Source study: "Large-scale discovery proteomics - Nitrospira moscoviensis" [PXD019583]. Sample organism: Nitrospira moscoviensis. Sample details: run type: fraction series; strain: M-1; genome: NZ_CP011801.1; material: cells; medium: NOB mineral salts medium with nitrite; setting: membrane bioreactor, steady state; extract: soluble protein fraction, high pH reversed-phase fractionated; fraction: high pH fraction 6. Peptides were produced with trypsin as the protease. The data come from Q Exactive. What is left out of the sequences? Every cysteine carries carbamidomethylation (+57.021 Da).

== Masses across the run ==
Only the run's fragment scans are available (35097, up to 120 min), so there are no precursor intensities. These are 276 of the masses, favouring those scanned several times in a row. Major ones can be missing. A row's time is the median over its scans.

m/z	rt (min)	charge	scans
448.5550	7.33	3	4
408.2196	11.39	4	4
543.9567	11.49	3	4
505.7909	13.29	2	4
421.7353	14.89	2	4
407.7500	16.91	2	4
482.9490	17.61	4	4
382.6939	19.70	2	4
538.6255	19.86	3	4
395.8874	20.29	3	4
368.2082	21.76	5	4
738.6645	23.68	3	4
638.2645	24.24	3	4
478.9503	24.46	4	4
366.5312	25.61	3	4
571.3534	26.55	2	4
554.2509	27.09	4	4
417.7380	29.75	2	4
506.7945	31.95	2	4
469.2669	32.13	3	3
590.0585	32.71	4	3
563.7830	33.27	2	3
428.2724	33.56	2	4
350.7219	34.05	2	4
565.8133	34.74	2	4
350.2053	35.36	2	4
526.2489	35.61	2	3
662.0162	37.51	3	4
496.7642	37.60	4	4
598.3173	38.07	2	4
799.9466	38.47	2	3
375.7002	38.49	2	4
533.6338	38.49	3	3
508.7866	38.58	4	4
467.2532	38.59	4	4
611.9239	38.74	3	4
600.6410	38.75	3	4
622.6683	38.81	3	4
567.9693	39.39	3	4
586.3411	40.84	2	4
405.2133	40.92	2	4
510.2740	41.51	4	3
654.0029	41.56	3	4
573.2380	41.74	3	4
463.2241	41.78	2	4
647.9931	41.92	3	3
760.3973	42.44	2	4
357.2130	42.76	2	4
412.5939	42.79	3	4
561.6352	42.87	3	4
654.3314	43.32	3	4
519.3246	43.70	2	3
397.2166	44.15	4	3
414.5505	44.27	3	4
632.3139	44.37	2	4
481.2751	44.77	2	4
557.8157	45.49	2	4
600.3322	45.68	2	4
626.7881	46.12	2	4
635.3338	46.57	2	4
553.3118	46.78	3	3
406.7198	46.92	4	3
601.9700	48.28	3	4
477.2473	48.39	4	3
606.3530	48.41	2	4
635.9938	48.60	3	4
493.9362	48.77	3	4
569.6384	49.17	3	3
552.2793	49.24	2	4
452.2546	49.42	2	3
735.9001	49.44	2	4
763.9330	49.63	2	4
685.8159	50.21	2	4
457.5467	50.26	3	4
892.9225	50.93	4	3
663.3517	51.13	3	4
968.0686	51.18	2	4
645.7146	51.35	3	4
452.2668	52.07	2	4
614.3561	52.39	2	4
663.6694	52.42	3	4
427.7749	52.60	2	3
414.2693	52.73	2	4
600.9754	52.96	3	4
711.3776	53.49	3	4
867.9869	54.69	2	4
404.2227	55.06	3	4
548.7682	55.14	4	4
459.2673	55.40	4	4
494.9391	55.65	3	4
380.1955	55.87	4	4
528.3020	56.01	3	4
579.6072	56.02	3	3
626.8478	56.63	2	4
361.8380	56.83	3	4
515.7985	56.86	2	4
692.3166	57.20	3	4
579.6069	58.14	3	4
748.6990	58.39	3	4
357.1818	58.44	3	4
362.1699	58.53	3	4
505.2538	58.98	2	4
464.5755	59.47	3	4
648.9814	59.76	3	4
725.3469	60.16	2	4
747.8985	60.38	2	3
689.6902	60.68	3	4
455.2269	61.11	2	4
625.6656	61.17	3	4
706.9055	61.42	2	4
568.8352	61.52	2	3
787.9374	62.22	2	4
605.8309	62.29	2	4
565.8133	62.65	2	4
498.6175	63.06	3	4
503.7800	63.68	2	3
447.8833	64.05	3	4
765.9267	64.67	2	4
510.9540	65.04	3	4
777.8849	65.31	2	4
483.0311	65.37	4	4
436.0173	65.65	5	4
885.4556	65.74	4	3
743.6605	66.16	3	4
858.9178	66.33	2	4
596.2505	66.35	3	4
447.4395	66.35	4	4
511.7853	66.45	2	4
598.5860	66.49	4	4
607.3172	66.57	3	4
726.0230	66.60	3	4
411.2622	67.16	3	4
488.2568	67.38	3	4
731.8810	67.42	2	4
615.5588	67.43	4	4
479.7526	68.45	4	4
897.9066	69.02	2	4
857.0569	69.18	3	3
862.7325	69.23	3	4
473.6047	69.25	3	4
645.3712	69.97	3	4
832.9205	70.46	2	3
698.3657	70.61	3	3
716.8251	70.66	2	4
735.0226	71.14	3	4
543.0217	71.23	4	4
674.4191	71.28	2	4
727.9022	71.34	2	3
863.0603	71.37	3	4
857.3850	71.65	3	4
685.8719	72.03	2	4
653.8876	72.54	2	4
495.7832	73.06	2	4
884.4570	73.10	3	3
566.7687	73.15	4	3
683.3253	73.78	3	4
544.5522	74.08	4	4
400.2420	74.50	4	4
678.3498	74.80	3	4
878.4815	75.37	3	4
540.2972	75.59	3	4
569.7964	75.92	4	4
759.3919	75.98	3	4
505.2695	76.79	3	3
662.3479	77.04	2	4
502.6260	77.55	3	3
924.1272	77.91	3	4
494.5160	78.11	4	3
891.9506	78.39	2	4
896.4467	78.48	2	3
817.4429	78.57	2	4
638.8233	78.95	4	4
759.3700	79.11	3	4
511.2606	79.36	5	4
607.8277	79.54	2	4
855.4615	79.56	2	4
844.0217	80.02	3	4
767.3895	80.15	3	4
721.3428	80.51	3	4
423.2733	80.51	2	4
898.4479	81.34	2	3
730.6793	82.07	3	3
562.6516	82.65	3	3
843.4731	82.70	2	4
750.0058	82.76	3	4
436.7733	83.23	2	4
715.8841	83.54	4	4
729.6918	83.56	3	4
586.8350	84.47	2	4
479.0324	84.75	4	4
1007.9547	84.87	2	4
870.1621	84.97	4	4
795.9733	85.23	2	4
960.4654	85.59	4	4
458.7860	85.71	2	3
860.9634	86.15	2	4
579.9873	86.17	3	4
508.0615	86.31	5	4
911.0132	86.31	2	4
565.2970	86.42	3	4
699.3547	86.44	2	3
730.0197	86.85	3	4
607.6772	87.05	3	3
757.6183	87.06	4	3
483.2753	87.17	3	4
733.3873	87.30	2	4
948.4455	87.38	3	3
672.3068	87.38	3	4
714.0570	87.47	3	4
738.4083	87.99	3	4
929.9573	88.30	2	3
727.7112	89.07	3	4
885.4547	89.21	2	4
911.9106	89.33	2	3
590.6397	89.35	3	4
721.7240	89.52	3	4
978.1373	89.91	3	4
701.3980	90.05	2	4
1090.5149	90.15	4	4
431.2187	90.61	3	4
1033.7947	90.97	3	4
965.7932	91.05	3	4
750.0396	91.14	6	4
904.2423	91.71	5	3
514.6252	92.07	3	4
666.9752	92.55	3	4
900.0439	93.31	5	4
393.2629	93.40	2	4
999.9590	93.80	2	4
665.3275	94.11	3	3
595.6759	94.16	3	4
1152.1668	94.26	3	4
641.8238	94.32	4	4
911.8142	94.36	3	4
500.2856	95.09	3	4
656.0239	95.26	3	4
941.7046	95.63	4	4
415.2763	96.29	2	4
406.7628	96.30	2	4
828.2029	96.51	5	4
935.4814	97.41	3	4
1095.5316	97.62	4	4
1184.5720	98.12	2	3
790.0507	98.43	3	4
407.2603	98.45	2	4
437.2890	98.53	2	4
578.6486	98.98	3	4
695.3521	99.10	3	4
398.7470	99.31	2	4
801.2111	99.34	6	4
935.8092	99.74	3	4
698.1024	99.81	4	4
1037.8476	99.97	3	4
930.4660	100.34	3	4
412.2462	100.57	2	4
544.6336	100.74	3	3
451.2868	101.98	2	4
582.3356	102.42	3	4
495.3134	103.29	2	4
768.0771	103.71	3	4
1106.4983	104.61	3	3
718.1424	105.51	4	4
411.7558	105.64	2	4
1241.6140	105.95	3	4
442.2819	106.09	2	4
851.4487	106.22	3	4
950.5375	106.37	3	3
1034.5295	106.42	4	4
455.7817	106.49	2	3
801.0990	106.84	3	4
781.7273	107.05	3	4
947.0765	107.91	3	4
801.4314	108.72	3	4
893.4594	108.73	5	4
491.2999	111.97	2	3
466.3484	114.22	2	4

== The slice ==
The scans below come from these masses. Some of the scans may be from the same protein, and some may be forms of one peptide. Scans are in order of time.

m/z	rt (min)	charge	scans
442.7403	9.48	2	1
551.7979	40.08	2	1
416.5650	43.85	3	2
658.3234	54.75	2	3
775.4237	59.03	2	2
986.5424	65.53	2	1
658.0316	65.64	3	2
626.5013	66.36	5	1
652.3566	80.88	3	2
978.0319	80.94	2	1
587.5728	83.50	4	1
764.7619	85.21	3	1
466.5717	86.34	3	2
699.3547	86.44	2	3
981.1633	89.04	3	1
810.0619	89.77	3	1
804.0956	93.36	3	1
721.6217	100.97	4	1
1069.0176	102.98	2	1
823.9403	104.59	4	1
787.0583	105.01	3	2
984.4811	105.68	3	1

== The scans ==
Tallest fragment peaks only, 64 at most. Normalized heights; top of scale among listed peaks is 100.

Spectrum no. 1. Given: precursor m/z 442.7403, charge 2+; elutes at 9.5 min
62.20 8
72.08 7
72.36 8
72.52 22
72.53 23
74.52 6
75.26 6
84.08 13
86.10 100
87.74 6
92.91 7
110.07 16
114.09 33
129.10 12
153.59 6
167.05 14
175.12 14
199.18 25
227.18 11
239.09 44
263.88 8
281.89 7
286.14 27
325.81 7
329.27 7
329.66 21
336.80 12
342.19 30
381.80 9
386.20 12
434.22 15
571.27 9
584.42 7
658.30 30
Peptide: ILSHQMR
Est. probability: 99%
Explained peaks: Imm-L/I (86.10) | y5 (658.30) | y4 2+ (286.14) | a2 (199.18) | y5 2+ (329.66) | Imm-H (110.07) | y3 (434.22) | y1 (175.12) | y6 2+ (386.20) | b2 (227.18) | y4 (571.27)

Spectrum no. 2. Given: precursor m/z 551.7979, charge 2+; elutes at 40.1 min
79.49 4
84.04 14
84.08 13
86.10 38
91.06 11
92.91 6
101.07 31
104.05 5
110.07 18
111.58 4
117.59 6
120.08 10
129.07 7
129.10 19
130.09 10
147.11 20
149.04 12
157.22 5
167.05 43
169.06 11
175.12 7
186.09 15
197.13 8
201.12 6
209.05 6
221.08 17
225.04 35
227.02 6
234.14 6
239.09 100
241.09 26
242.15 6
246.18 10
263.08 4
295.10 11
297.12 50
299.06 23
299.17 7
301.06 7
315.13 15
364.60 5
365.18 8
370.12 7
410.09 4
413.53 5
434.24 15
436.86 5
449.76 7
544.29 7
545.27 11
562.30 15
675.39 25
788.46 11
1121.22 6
Peptide: EGQLIQGMVK
Est. probability: 99%
Explained peaks: b3-H2O (297.12) | Imm-L/I (86.10) | Imm-Q (101.07) | y6 (675.39) | y1 (147.11) | y1-H2O (129.10) | y5 (562.30) | b3 (315.13) | y4 (434.24) | Imm-E-H2O (84.04) | Imm-K-NH3 (84.08) | b2-H2O (169.06) | y5-NH3 (545.27) | y7 (788.46) | y1-NH3 (130.09) | y2 (246.18) | internal GQL (299.17) | Imm-M (104.05)

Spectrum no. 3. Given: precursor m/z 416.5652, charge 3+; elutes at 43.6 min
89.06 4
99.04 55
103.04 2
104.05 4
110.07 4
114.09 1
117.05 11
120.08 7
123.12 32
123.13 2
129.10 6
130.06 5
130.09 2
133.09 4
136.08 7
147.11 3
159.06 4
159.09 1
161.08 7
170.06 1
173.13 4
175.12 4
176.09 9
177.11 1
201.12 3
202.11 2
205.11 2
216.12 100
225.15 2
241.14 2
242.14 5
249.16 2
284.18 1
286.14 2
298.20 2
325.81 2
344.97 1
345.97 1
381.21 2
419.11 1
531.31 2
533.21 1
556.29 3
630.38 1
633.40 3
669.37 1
Peptide: IKGGMMVDIGVK
Est. probability: 90%
Explained peaks: y1-H2O (129.10) | Imm-M (104.05) | y1 (147.11) | y1-NH3 (130.09) | y5 (531.31) | y7 2+ (381.21) | y6 (630.38)

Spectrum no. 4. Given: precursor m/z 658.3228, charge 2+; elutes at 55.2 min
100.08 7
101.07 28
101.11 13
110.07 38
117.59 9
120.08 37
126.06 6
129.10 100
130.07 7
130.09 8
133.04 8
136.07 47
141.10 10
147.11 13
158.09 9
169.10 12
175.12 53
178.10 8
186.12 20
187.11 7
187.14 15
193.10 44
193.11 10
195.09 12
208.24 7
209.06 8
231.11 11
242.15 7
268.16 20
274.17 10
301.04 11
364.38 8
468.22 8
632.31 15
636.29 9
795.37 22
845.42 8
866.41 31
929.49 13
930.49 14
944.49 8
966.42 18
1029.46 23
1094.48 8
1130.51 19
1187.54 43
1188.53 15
Peptide: KGTYAYFYFR
Est. probability: 99%
Explained peaks: y1 (175.12) | Imm-Y (136.07) | y9 (1187.54) | Imm-F (120.08) | y6 (866.41) | y7 (1029.46) | y5 (795.37) | b2 (186.12) | y8 (1130.51) | y4 (632.31) | a1 (101.11) | b2-NH3 (169.10) | y1-NH3 (158.09) | y3-NH3 (468.22)

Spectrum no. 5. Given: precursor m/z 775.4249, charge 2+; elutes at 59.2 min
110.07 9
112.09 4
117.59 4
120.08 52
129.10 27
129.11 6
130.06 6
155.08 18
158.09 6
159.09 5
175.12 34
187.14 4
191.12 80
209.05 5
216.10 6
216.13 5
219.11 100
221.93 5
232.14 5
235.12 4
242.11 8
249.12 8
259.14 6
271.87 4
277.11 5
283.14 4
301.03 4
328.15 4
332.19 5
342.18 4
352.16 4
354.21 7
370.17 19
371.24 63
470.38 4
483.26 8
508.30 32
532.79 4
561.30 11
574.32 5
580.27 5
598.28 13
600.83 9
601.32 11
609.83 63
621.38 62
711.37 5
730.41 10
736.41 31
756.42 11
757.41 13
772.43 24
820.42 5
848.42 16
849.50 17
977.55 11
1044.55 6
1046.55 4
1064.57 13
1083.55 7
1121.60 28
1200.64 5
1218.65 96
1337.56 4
Peptide: AFLPGSQIDLHPVR
Est. probability: 99%
Explained peaks: b2 (219.11) | y11 (1218.65) | a2 (191.12) | y3 (371.24) | y11 2+ (609.83) | y5 (621.38) | Imm-F (120.08) | y1 (175.12) | y4 (508.30) | y6 (736.41) | y10 (1121.60) | internal PGSQ (370.17) | internal PG (155.08) | y9 (1064.57) | internal PGSQID (598.28) | y10 2+ (561.30) | y8 (977.55) | y11-H2O 2+ M+1 (601.32) | y11-H2O 2+ (600.83) | Imm-H (110.07) | internal PGSQI (483.26) | internal PGS (242.11) | y3-NH3 (354.21) | internal SQ (216.10) | y1-NH3 (158.09) | y11-H2O (1200.64) | b3 (332.19) | internal HP (235.12) | y9 2+ (532.79) | Imm-R-NH3 (112.09)

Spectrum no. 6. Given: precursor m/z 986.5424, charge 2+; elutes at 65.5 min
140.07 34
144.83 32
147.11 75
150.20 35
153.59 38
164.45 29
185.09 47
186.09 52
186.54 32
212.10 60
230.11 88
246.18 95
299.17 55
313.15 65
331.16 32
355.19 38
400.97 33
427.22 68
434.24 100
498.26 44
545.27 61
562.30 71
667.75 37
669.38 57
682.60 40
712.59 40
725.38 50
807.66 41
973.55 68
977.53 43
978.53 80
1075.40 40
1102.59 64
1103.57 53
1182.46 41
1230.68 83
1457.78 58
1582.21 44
Against scan 2, the neutral mass is about 869.49 Da heavier. The peaks in common include that scan's y1, y2, y4 and y5.
Peptide: QTTLANLKEGQLIQGMVK
Est. probability: 99%
Explained peaks: y4 (434.24) | y2 (246.18) | b2 (230.11) | y11 (1230.68) | y1 (147.11) | y5 (562.30) | b4-NH3 (427.22) | y9 (973.55) | b3-H2O (313.15) | y10 (1102.59) | y5-NH3 (545.27) | b2-H2O (212.10) | internal LAN (299.17) | internal AN (186.09) | b7-NH3 (725.38) | b5-NH3 (498.26) | p-H2O 2+ (977.53) | b3 (331.16)

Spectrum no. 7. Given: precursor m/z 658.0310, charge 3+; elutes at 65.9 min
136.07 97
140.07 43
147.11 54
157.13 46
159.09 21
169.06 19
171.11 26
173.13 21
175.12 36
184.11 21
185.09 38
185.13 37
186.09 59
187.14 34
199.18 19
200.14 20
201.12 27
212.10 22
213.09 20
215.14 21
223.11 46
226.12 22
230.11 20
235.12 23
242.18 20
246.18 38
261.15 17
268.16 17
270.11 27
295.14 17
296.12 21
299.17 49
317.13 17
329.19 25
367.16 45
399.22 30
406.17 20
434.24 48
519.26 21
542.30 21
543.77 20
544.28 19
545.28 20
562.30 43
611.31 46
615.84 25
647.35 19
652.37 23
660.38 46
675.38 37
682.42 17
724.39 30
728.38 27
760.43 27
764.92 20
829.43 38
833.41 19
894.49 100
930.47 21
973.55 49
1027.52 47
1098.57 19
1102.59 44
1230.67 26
The same neutral mass as scan 6, in a different charge state and at about the same time. Recurring here: scan 6's b2, y1, y2, y4, y5, y9, y10 and y11.
Peptide: QTTLANLKEGQLIQGMVK
Est. probability: 99%
Explained peaks: y1 (147.11) | internal LAN (299.17) | y9 (973.55) | y4 (434.24) | b6-H2O (611.31) | y10 (1102.59) | y5 (562.30) | y2 (246.18) | y6 (675.38) | b7-H2O (724.39) | y11 (1230.67) | y11 2+ (615.84) | b2-H2O (212.10) | b2-NH3 (213.09) | y14 2+ (764.92) | b2 (230.11) | y5-NH3 (545.28) | internal QGM (317.13)

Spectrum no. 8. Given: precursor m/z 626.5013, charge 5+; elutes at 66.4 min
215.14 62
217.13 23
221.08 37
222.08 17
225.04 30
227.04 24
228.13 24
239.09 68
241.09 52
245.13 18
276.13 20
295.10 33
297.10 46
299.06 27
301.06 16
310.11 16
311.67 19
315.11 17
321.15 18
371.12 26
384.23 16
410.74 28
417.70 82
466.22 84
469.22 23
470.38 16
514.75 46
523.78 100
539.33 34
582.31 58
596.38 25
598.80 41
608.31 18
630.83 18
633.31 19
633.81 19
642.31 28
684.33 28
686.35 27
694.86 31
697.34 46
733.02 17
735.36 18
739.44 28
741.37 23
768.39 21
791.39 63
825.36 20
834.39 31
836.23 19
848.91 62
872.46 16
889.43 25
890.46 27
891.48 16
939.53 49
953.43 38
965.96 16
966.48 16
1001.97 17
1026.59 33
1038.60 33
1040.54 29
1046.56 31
Peptide: DGHAERPAPPPASFDTLYRDHVDLMYR isolated at M+2
Est. probability: 90%
Explained peaks: b9 2+ (466.22) | b8 2+ (417.70) | y12 2+ (791.39) | y13 2+ (848.91) | y4 (582.31) | b10 2+ (514.75) | y5 (697.34) | b12 2+ (598.80) | b18-NH3 2+ (953.43) | b8 (834.39) | y10 2+ (684.33) | b13 2+ (642.31) | y3 (469.22) | b13-NH3 2+ (633.81) | b13-H2O 2+ (633.31) | y2-NH3 (321.15) | y15 2+ (965.96) | b3 (310.11)

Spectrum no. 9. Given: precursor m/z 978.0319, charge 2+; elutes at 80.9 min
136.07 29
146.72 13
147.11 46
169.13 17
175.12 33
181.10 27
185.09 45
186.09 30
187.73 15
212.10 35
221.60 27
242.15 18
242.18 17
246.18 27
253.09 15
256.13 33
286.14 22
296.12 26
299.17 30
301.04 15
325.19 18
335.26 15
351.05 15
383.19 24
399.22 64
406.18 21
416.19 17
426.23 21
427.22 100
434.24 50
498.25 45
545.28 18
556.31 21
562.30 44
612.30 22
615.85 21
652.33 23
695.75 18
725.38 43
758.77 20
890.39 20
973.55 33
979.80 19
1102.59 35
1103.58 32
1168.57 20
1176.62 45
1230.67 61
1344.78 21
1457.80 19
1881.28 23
Against scan 6, this peptide measures about 17.02 Da lighter. The peaks in common include that scan's y1, y2, y4, y5, y9, y10 and y11.
Peptide: (pyro)-QTTLANLKEGQLIQGMVK
Est. probability: 99%
Explained peaks: b4 (427.22) | a4 (399.22) | y11 (1230.67) | y4 (434.24) | y1 (147.11) | a2 (185.09) | b5 (498.25) | y5 (562.30) | b7 (725.38) | y10 (1102.59) | y9 (973.55) | internal LAN (299.17) | internal AN (186.09) | y2 (246.18) | b3-H2O (296.12) | a3 (286.14) | b6 (612.30) | y11 2+ (615.85) | y13 (1457.80) | y5-NH3 (545.28) | internal QL (242.15) | internal QGMV (416.19) | internal LK (242.18)

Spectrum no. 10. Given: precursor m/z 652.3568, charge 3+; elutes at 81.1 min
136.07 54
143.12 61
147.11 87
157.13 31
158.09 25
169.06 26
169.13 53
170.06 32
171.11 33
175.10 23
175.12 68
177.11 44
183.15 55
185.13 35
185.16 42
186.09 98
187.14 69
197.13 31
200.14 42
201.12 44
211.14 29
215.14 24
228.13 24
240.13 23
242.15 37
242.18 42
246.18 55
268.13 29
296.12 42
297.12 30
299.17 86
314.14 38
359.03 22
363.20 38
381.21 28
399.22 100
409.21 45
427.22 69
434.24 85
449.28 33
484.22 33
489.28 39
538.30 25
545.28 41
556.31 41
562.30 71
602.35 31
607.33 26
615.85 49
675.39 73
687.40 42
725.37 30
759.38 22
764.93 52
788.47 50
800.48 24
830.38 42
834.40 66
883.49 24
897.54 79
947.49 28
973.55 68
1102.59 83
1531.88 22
The same neutral mass as scan 9, at another charge and at about the same time. Recurring here: scan 9's b7, y1, y2, y4, y5, y9, y10 and y11 2+.
Peptide: (pyro)-QTTLANLKEGQLIQGMVK
Est. probability: 99%
Explained peaks: a4 (399.22) | y1 (147.11) | internal LAN (299.17) | y4 (434.24) | y10 (1102.59) | y6 (675.39) | y5 (562.30) | b4 (427.22) | y9 (973.55) | y2 (246.18) | y14 2+ (764.93) | y7 (788.47) | y11 2+ (615.85) | b4-H2O (409.21) | b3-H2O (296.12) | y5-NH3 (545.28) | b3 (314.14) | b7 (725.37) | y11-NH3 2+ (607.33)

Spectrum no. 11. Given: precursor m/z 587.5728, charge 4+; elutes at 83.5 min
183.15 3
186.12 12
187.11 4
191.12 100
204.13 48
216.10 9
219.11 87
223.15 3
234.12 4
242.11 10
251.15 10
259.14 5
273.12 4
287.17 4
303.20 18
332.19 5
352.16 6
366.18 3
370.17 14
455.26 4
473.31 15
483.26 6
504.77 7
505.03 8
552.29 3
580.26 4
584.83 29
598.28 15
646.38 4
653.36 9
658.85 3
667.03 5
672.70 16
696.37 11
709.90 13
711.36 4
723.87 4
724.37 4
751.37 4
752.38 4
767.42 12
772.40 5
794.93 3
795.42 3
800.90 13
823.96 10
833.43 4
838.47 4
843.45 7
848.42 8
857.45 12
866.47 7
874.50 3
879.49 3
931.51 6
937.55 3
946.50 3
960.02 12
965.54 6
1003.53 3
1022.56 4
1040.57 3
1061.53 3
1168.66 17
Against scan 5, this peptide measures about 797.43 Da heavier. The peaks in common include scan 5's b2 and b3. Shifted by that mass, divided by the ion's charge: that scan's y3 to 1168.66 (y11 here), y9 2+ to 931.51 (y17 2+ here), y10 2+ to 960.02 (y18 2+ here).
Peptide: AFLPGSQIDLHPVRDLDGLVGK
Est. probability: 99%
Explained peaks: a2 (191.12) | b2 (219.11) | y2 (204.13) | y11 2+ (584.83) | y3 (303.20) | y11 (1168.66) | y19 3+ (672.70) | internal PGSQID (598.28) | y5 (473.31) | internal PGSQ (370.17) | y13 2+ (709.90) | y2-H2O (186.12) | y14 2+ (767.42) | y18 2+ (960.02) | internal PVRDLD (696.37) | y15 2+ (823.96) | internal LH (251.15) | internal PGS (242.11) | y12 2+ (653.36) | internal SQ (216.10) | y19 4+ M+1 (505.03) | y19 4+ (504.77) | y17 2+ (931.51) | b3 (332.19) | y2-NH3 (187.11) | internal GSQ (273.12) | internal DLH (366.18) | internal LH-CO (223.15)

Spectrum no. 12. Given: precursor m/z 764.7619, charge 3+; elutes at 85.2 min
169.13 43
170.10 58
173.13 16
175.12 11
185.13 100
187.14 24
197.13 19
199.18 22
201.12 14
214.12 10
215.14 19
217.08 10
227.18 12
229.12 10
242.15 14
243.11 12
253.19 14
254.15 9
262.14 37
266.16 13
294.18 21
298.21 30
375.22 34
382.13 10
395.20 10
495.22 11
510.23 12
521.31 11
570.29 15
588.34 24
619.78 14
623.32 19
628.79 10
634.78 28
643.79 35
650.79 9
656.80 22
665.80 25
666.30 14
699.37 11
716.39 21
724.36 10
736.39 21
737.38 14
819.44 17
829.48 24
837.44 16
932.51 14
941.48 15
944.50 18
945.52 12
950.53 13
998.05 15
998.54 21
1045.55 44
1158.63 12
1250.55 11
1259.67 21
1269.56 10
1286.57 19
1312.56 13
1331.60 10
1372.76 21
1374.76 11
Peptide: LAILDEHKLTITDIQNVIDK
Est. probability: 99%
Explained peaks: b2 (185.13) | y9 (1045.55) | y2 (262.14) | y3 (375.22) | b3 (298.21) | y7 (829.48) | y5 (588.34) | y11 (1259.67) | y6 (716.39) | y17 2+ M+1 (998.54) | y12 (1372.76) | y8 (944.50) | y17 2+ (998.05) | y16 2+ (941.48) | b17-H2O 2+ (950.53) | internal DEHK (510.23) | y10 (1158.63) | internal LDEH (495.22) | y6-NH3 (699.37) | internal EHK (395.20) | internal DEH (382.13)

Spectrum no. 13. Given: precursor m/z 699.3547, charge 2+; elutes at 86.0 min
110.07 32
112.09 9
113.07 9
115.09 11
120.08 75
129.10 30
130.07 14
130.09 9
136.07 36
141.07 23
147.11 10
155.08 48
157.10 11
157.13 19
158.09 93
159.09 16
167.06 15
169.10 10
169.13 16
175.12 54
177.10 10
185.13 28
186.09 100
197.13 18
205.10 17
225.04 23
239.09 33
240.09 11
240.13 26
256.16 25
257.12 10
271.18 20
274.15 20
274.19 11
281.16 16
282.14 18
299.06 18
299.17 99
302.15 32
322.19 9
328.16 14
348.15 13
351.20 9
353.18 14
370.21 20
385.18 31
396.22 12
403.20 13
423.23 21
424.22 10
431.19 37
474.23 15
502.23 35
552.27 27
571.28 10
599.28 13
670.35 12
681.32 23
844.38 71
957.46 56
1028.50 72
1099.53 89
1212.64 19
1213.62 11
Peptide: NALAALYEETFR
Est. probability: 99%
Explained peaks: b2 (186.09) | b3 (299.17) | a2 (158.09) | y9 (1099.53) | Imm-F (120.08) | y8 (1028.50) | y6 (844.38) | y7 (957.46) | y1 (175.12) | Imm-Y (136.07) | internal AL (185.13) | y4 (552.27) | internal ALA (256.16) | y5 (681.32) | y3 (423.23) | b4 (370.21) | a3 (271.18) | internal AL-CO (157.13) | b3-NH3 (282.14) | b3-H2O (281.16) | b4-NH3 (353.18) | b5-NH3 (424.22) | Imm-R-NH3 (112.09) | y2 (322.19)

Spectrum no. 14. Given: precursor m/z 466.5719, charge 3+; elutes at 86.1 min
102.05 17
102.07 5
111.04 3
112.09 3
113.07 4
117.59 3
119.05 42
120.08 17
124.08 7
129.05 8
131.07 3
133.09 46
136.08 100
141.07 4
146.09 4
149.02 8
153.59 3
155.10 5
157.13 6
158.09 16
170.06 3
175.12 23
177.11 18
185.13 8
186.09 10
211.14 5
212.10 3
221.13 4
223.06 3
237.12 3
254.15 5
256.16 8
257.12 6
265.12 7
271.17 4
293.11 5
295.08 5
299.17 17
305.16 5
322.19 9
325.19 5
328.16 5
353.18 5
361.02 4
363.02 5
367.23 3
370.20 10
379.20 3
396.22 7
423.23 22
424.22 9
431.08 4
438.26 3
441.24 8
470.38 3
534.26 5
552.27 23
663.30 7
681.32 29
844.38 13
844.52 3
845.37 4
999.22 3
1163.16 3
The same neutral mass as scan 13, in a different charge state and at about the same time. The peaks in common include that scan's b3, b4, y1, y2, y3, y4, y5 and y6.
Peptide: NALAALYEETFR
Est. probability: 99%
Explained peaks: Imm-Y (136.08) | y5 (681.32) | y4 (552.27) | y1 (175.12) | y3 (423.23) | b3 (299.17) | Imm-E (102.05) | Imm-F (120.08) | a2 (158.09) | y6 (844.38) | b4 (370.20) | b2 (186.09) | b5-NH3 (424.22) | y2 (322.19) | internal AL (185.13) | internal ALA (256.16) | b5 (441.24) | internal YE-CO (265.12) | internal AL-CO (157.13) | y4-H2O (534.26) | b4-NH3 (353.18) | internal YE (293.11) | y2-NH3 (305.16) | a3 (271.17) | Imm-R-NH3 (112.09)

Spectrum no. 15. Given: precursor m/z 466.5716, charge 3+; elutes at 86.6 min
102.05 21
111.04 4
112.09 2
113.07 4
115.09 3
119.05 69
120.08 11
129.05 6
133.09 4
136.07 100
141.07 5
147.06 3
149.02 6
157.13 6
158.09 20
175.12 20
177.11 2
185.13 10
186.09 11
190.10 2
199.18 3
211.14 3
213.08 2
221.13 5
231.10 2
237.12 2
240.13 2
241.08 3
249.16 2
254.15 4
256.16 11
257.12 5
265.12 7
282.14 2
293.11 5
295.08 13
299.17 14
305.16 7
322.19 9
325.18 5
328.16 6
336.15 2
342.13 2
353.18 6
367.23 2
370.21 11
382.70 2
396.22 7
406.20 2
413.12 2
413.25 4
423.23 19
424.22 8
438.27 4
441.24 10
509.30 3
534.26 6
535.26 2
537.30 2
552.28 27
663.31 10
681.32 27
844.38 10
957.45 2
Same precursor as scan 14 and at about the same time. Shared peaks include scan 14's b4, b5, y1, y2, y3, y4, y5 and y6.
Peptide: NALAALYEETFR
Est. probability: 99%
Explained peaks: Imm-Y (136.07) | y4 (552.28) | y5 (681.32) | Imm-E (102.05) | y1 (175.12) | a2 (158.09) | y3 (423.23) | b3 (299.17) | Imm-F (120.08) | b2 (186.09) | internal ALA (256.16) | b4 (370.21) | y5-H2O (663.31) | y6 (844.38) | b5 (441.24) | internal AL (185.13) | y2 (322.19) | b5-NH3 (424.22) | internal YE-CO (265.12) | y2-NH3 (305.16) | internal AL-CO (157.13) | y4-H2O (534.26) | b4-NH3 (353.18) | internal YE (293.11) | a5 (413.25) | Imm-R-NH3 (112.09) | b3-NH3 (282.14) | internal ET-H2O (213.08) | y3-NH3 (406.20) | internal ET (231.10) | b6-NH3 (537.30)

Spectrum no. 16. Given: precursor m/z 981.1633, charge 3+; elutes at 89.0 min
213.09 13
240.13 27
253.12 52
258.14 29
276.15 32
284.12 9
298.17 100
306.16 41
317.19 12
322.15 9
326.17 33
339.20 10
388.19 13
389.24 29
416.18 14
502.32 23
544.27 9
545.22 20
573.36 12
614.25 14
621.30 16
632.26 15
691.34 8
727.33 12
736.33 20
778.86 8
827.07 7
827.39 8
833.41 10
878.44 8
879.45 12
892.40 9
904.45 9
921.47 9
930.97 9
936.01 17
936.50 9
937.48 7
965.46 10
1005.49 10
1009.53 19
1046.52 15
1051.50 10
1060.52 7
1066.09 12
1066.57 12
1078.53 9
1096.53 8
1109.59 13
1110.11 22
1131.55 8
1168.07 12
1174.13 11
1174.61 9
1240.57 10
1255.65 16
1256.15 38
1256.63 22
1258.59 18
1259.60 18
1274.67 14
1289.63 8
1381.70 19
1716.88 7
Peptide: (ac)-M(ox)ELYESLFIIRPSVSDEETAALIEK
Est. probability: 90%
Explained peaks: y22 2+ M+1 (1256.15) | y2 (276.15) | y2-H2O (258.14) | y3 (389.24) | y4 (502.32) | y18 2+ (1009.53) | y17 2+ (936.01) | y22 2+ (1255.65) | y20 2+ (1109.59) | y16 2+ (879.45) | y5 (573.36) | y19 2+ (1066.09) | y21 2+ (1174.13)

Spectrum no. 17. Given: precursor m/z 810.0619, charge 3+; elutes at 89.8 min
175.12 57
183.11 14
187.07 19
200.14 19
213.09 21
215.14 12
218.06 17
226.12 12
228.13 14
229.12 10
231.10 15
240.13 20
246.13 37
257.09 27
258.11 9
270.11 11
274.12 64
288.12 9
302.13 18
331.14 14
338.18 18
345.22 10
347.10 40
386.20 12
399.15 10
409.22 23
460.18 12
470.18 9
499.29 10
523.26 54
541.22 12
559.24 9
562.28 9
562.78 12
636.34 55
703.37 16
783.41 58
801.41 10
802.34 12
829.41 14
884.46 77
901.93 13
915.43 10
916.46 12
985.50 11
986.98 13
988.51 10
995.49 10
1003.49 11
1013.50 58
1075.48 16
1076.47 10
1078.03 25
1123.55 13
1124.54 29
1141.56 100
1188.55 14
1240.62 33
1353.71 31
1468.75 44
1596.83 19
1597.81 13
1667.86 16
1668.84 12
Peptide: LCGETEAAKDLVQETFLNAYR
Est. probability: 99%
Explained peaks: y9 (1141.56) | y7 (884.46) | b2 (274.12) | y8 (1013.50) | y6 (783.41) | y1 (175.12) | y5 (636.34) | y4 (523.26) | y12 (1468.75) | internal CGE (347.10) | a2 (246.13) | y10 (1240.62) | y11 (1353.71) | y9-NH3 (1124.54) | y19 2+ (1078.03) | y3 (409.22) | internal ET-H2O (213.09) | internal GE (187.07) | internal AK (200.14) | y13 (1596.83) | internal TEA (302.13) | y2 (338.18) | internal CG (218.06) | y14 (1667.86) | internal ET (231.10) | internal VQ (228.13) | b3 (331.14) | b11 (1188.55) | y9-H2O (1123.55) | y9-H2O 2+ M+1 (562.78) | internal AAKD (386.20) | b4 (460.18) | internal GET-H2O (270.11) | internal DL (229.12) | y8-H2O (995.49) | y9-H2O 2+ (562.28) | internal GET (288.12) | internal QE (258.11)

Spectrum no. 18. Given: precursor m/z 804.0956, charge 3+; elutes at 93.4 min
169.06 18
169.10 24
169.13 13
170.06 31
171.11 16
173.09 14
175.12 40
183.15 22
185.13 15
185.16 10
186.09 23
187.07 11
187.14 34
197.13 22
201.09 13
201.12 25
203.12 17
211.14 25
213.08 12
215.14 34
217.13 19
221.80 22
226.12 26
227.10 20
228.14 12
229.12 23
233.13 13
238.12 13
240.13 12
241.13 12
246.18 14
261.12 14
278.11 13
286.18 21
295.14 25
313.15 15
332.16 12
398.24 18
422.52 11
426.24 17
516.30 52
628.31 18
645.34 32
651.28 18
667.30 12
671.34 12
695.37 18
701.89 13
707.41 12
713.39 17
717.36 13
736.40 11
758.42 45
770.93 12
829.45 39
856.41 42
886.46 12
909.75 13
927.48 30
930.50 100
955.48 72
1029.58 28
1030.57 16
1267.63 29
Peptide: not identified

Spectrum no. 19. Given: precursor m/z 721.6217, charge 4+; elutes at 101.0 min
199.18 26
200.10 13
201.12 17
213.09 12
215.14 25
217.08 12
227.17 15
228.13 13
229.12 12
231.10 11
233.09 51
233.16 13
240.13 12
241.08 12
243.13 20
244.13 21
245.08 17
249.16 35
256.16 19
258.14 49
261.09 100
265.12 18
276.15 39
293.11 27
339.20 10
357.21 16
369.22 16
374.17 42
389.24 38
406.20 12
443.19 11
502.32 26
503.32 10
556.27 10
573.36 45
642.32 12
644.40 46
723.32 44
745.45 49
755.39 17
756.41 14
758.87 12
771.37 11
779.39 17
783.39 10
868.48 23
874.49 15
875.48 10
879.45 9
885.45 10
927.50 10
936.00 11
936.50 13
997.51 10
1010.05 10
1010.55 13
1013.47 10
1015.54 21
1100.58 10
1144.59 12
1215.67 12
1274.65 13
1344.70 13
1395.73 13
Compared with scan 16, the neutral mass is about 58.01 Da lighter. Shared peaks include that scan's y2, y3, y4, y5, y16 2+ and y17 2+.
Peptide: MELYESLFIIRPSVSDEETAALIEK
Est. probability: 99%
Explained peaks: b2 (261.09) | a2 (233.09) | y2-H2O (258.14) | y7 (745.45) | y6 (644.40) | y5 (573.36) | b3 (374.17) | y2 (276.15) | y3 (389.24) | internal YE (293.11) | y4 (502.32) | internal II-CO (199.18) | internal EL-CO (215.14) | internal TAA (244.13) | internal EL (243.13) | internal AAL (256.16) | internal YE-CO (265.12) | internal DE (245.08) | internal SL (201.12) | internal TAAL (357.21) | internal II (227.17) | y8 (874.49) | y17 2+ M+1 (936.50) | b11 (1395.73) | internal ELY (406.20) | internal ET-H2O (213.09) | internal ES (217.08) | internal ET (231.10) | y17 2+ (936.00) | y17-NH3 2+ (927.50) | b8 (1013.47) | y20-H2O 2+ (1100.58) | y16 2+ (879.45)

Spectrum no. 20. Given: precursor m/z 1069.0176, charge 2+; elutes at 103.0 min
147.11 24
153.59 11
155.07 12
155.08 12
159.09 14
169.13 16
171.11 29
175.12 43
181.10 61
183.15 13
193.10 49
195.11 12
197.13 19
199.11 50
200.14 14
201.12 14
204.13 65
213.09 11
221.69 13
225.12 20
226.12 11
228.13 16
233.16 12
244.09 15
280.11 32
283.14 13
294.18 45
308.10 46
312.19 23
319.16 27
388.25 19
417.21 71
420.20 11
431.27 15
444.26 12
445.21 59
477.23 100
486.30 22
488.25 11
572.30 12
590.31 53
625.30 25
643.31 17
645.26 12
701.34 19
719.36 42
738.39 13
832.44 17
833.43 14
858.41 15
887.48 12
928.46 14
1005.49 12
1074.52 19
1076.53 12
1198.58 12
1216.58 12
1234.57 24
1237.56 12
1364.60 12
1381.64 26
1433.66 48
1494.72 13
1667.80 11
Peptide: (pyro)-QLGYPTLFCNQLEIGTDGK
Est. probability: 99%
Explained peaks: y5 (477.23) | a4 (417.21) | y2 (204.13) | internal PT-H2O (181.10) | b4 (445.21) | y6 (590.31) | internal PT (199.11) | internal FC (308.10) | internal PTL-H2O (294.18) | y7 (719.36) | internal FC-CO (280.11) | internal LG (171.11) | y3 (319.16) | y12 (1381.64) | b6-H2O (625.30) | y1 (147.11) | y11 (1234.57) | internal PTL (312.19) | b2 (225.12) | a2 (197.13) | y7-H2O (701.34) | y10 (1074.52) | b6 (643.31) | y8 (832.44) | y16 2+ (928.46) | b7-H2O (738.39) | y13 (1494.72) | y11-H2O (1216.58) | y6-H2O (572.30) | y12-NH3 (1364.60) | y4 (420.20)

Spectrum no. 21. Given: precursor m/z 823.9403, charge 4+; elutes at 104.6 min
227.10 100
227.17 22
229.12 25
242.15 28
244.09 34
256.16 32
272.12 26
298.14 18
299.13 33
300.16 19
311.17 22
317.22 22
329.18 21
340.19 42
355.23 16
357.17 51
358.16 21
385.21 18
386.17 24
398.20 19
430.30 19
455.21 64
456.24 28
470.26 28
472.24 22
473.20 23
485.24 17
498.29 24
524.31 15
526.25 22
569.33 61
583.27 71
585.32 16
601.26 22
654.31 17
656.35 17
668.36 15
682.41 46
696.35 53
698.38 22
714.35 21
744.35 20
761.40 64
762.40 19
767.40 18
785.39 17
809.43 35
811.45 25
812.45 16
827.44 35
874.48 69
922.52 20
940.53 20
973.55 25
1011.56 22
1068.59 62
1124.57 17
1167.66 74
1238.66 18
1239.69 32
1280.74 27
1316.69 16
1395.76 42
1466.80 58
Peptide: ALAEALLEKEVLDAPEIDQILLQSSSQTVPA isolated at M+1
Est. probability: 80%
Explained peaks: b11 (1167.66) | internal PEIDQ (583.27) | internal PEID (455.21) | b10 (1068.59) | b6 (569.33) | b14 (1466.80) | internal PEIDQI (696.35) | internal IDQ (357.17) | b7 (682.41) | b13 (1395.76) | internal PEI (340.19) | b3 (256.16) | b5 (456.24) | internal IDQI (470.26) | b12 (1280.74) | internal AEA (272.12) | b8 (811.45) | internal LQS-H2O (311.17) | internal LQS (329.18) | b9-NH3 (922.52) | internal LDA (300.16) | b4 (385.21) | internal APE (298.14) | internal QIL (355.23)

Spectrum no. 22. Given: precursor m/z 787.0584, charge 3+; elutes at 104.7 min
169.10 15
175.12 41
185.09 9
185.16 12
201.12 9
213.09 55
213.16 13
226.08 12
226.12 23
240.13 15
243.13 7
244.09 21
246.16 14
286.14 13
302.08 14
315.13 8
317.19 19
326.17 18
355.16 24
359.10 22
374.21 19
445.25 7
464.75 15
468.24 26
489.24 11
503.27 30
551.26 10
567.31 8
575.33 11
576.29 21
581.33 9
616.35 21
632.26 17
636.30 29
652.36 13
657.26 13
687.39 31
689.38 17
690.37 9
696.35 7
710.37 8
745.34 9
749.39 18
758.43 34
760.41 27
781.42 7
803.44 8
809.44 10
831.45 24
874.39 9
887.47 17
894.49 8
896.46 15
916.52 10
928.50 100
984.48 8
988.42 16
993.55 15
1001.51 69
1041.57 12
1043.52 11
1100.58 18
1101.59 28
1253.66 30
Peptide: GTPGFSGADLENLVNEAALWAAR
Est. probability: 90%
Explained peaks: y9 (1001.51) | y1 (175.12) | y7 (758.43) | y6 (687.39) | y4 (503.27) | internal GAD (244.09) | y5 (616.35) | y3 (317.19) | y10 (1100.58) | y8 (887.47) | y2 (246.16) | y20-H2O 2+ (1043.52) | y9-NH3 (984.48) | internal NEA (315.13)
Likely co-fragmented peptide: LGDISYWGPEAEFFIFDQAR (3+), giving b3 (286.14) | y3 (374.21) | y4 (489.24) | y5 (636.30) | y6 (749.39) | y7 (896.46)

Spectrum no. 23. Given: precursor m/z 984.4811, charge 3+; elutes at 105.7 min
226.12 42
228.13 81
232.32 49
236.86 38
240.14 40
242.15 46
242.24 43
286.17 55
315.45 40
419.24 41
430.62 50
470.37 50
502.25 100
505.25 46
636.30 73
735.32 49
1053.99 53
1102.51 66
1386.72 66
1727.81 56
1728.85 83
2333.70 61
Peptide: NITDYGAFIDLGGIDGLLHITDMSWGR isolated at M+1
Est. probability: 60%
Explained peaks: b2 (228.13) | y5 (636.30) | y9 (1102.51) | b7 (735.32) | y4 (505.25)

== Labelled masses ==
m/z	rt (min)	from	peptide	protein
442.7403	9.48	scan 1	ILSHQMR	thrH
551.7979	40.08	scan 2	EGQLIQGMVK	rpsA
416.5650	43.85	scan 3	IKGGMMVDIGVK	rpsA
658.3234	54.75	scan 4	KGTYAYFYFR	rpsF
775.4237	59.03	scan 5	AFLPGSQIDLHPVR	rpsA
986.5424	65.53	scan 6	QTTLANLKEGQLIQGMVK	rpsA
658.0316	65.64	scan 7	QTTLANLKEGQLIQGMVK	rpsA
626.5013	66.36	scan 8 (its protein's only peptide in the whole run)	DGHAERPAPPPASFDTLYRDHVDLMYR isolated at M+2	Putative RNA polymerase sigma-E factor (Sigma-24) (A0A0K2GJ48) (rests on one peptide)
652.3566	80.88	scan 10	(pyro)-QTTLANLKEGQLIQGMVK	rpsA
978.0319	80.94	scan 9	(pyro)-QTTLANLKEGQLIQGMVK	rpsA
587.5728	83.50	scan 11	AFLPGSQIDLHPVRDLDGLVGK	rpsA
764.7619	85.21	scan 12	LAILDEHKLTITDIQNVIDK	thrH
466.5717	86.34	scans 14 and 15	NALAALYEETFR	rpsA
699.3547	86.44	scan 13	NALAALYEETFR	rpsA
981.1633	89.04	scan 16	(ac)-M(ox)ELYESLFIIRPSVSDEETAALIEK	rpsF
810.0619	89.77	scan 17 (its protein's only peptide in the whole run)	LCGETEAAKDLVQETFLNAYR	Putative RNA polymerase sigma-E factor (Sigma-24) (A0A0K2GJ48) (rests on one peptide)
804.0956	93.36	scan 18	no label	-
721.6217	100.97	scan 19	MELYESLFIIRPSVSDEETAALIEK	rpsF
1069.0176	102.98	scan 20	(pyro)-QLGYPTLFCNQLEIGTDGK	thrH
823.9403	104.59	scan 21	ALAEALLEKEVLDAPEIDQILLQSSSQTVPA isolated at M+1 (uncertain)	ftsH, if the peptide is right
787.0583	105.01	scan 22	GTPGFSGADLENLVNEAALWAAR	ftsH
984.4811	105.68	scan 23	NITDYGAFIDLGGIDGLLHITDMSWGR isolated at M+1 (uncertain)	rpsA, if the peptide is right

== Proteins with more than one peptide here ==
- Scans 1, 12 and 20: 3 peptides of phosphoserine phosphatase (thrH, A0A0K2GIK2). These scans cover residues 50-69 and 106-131 of its 205 residues.
- Scans 2, 3, 5, 6, 7, 9, 10, 11, 13, 14 and 15: 6 peptides of Small ribosomal subunit protein bS1 (rpsA, A0A0K2G782). These scans cover residues 15-26, 125-158 and 191-208 of its 569 residues. Scan 23 may belong here too.
- Scans 4, 16 and 19: 2 peptides of Small ribosomal subunit protein bS6 (rpsF, A0A0K2G8Z5). These scans cover residues 1-25 and 57-66 of its 115 residues.
- Scans 8 and 17: 2 peptides of Putative RNA polymerase sigma-E factor (Sigma-24) (NITMOv2_4588, A0A0K2GJ48). These scans cover residues 10-36 and 41-61 of its 207 residues.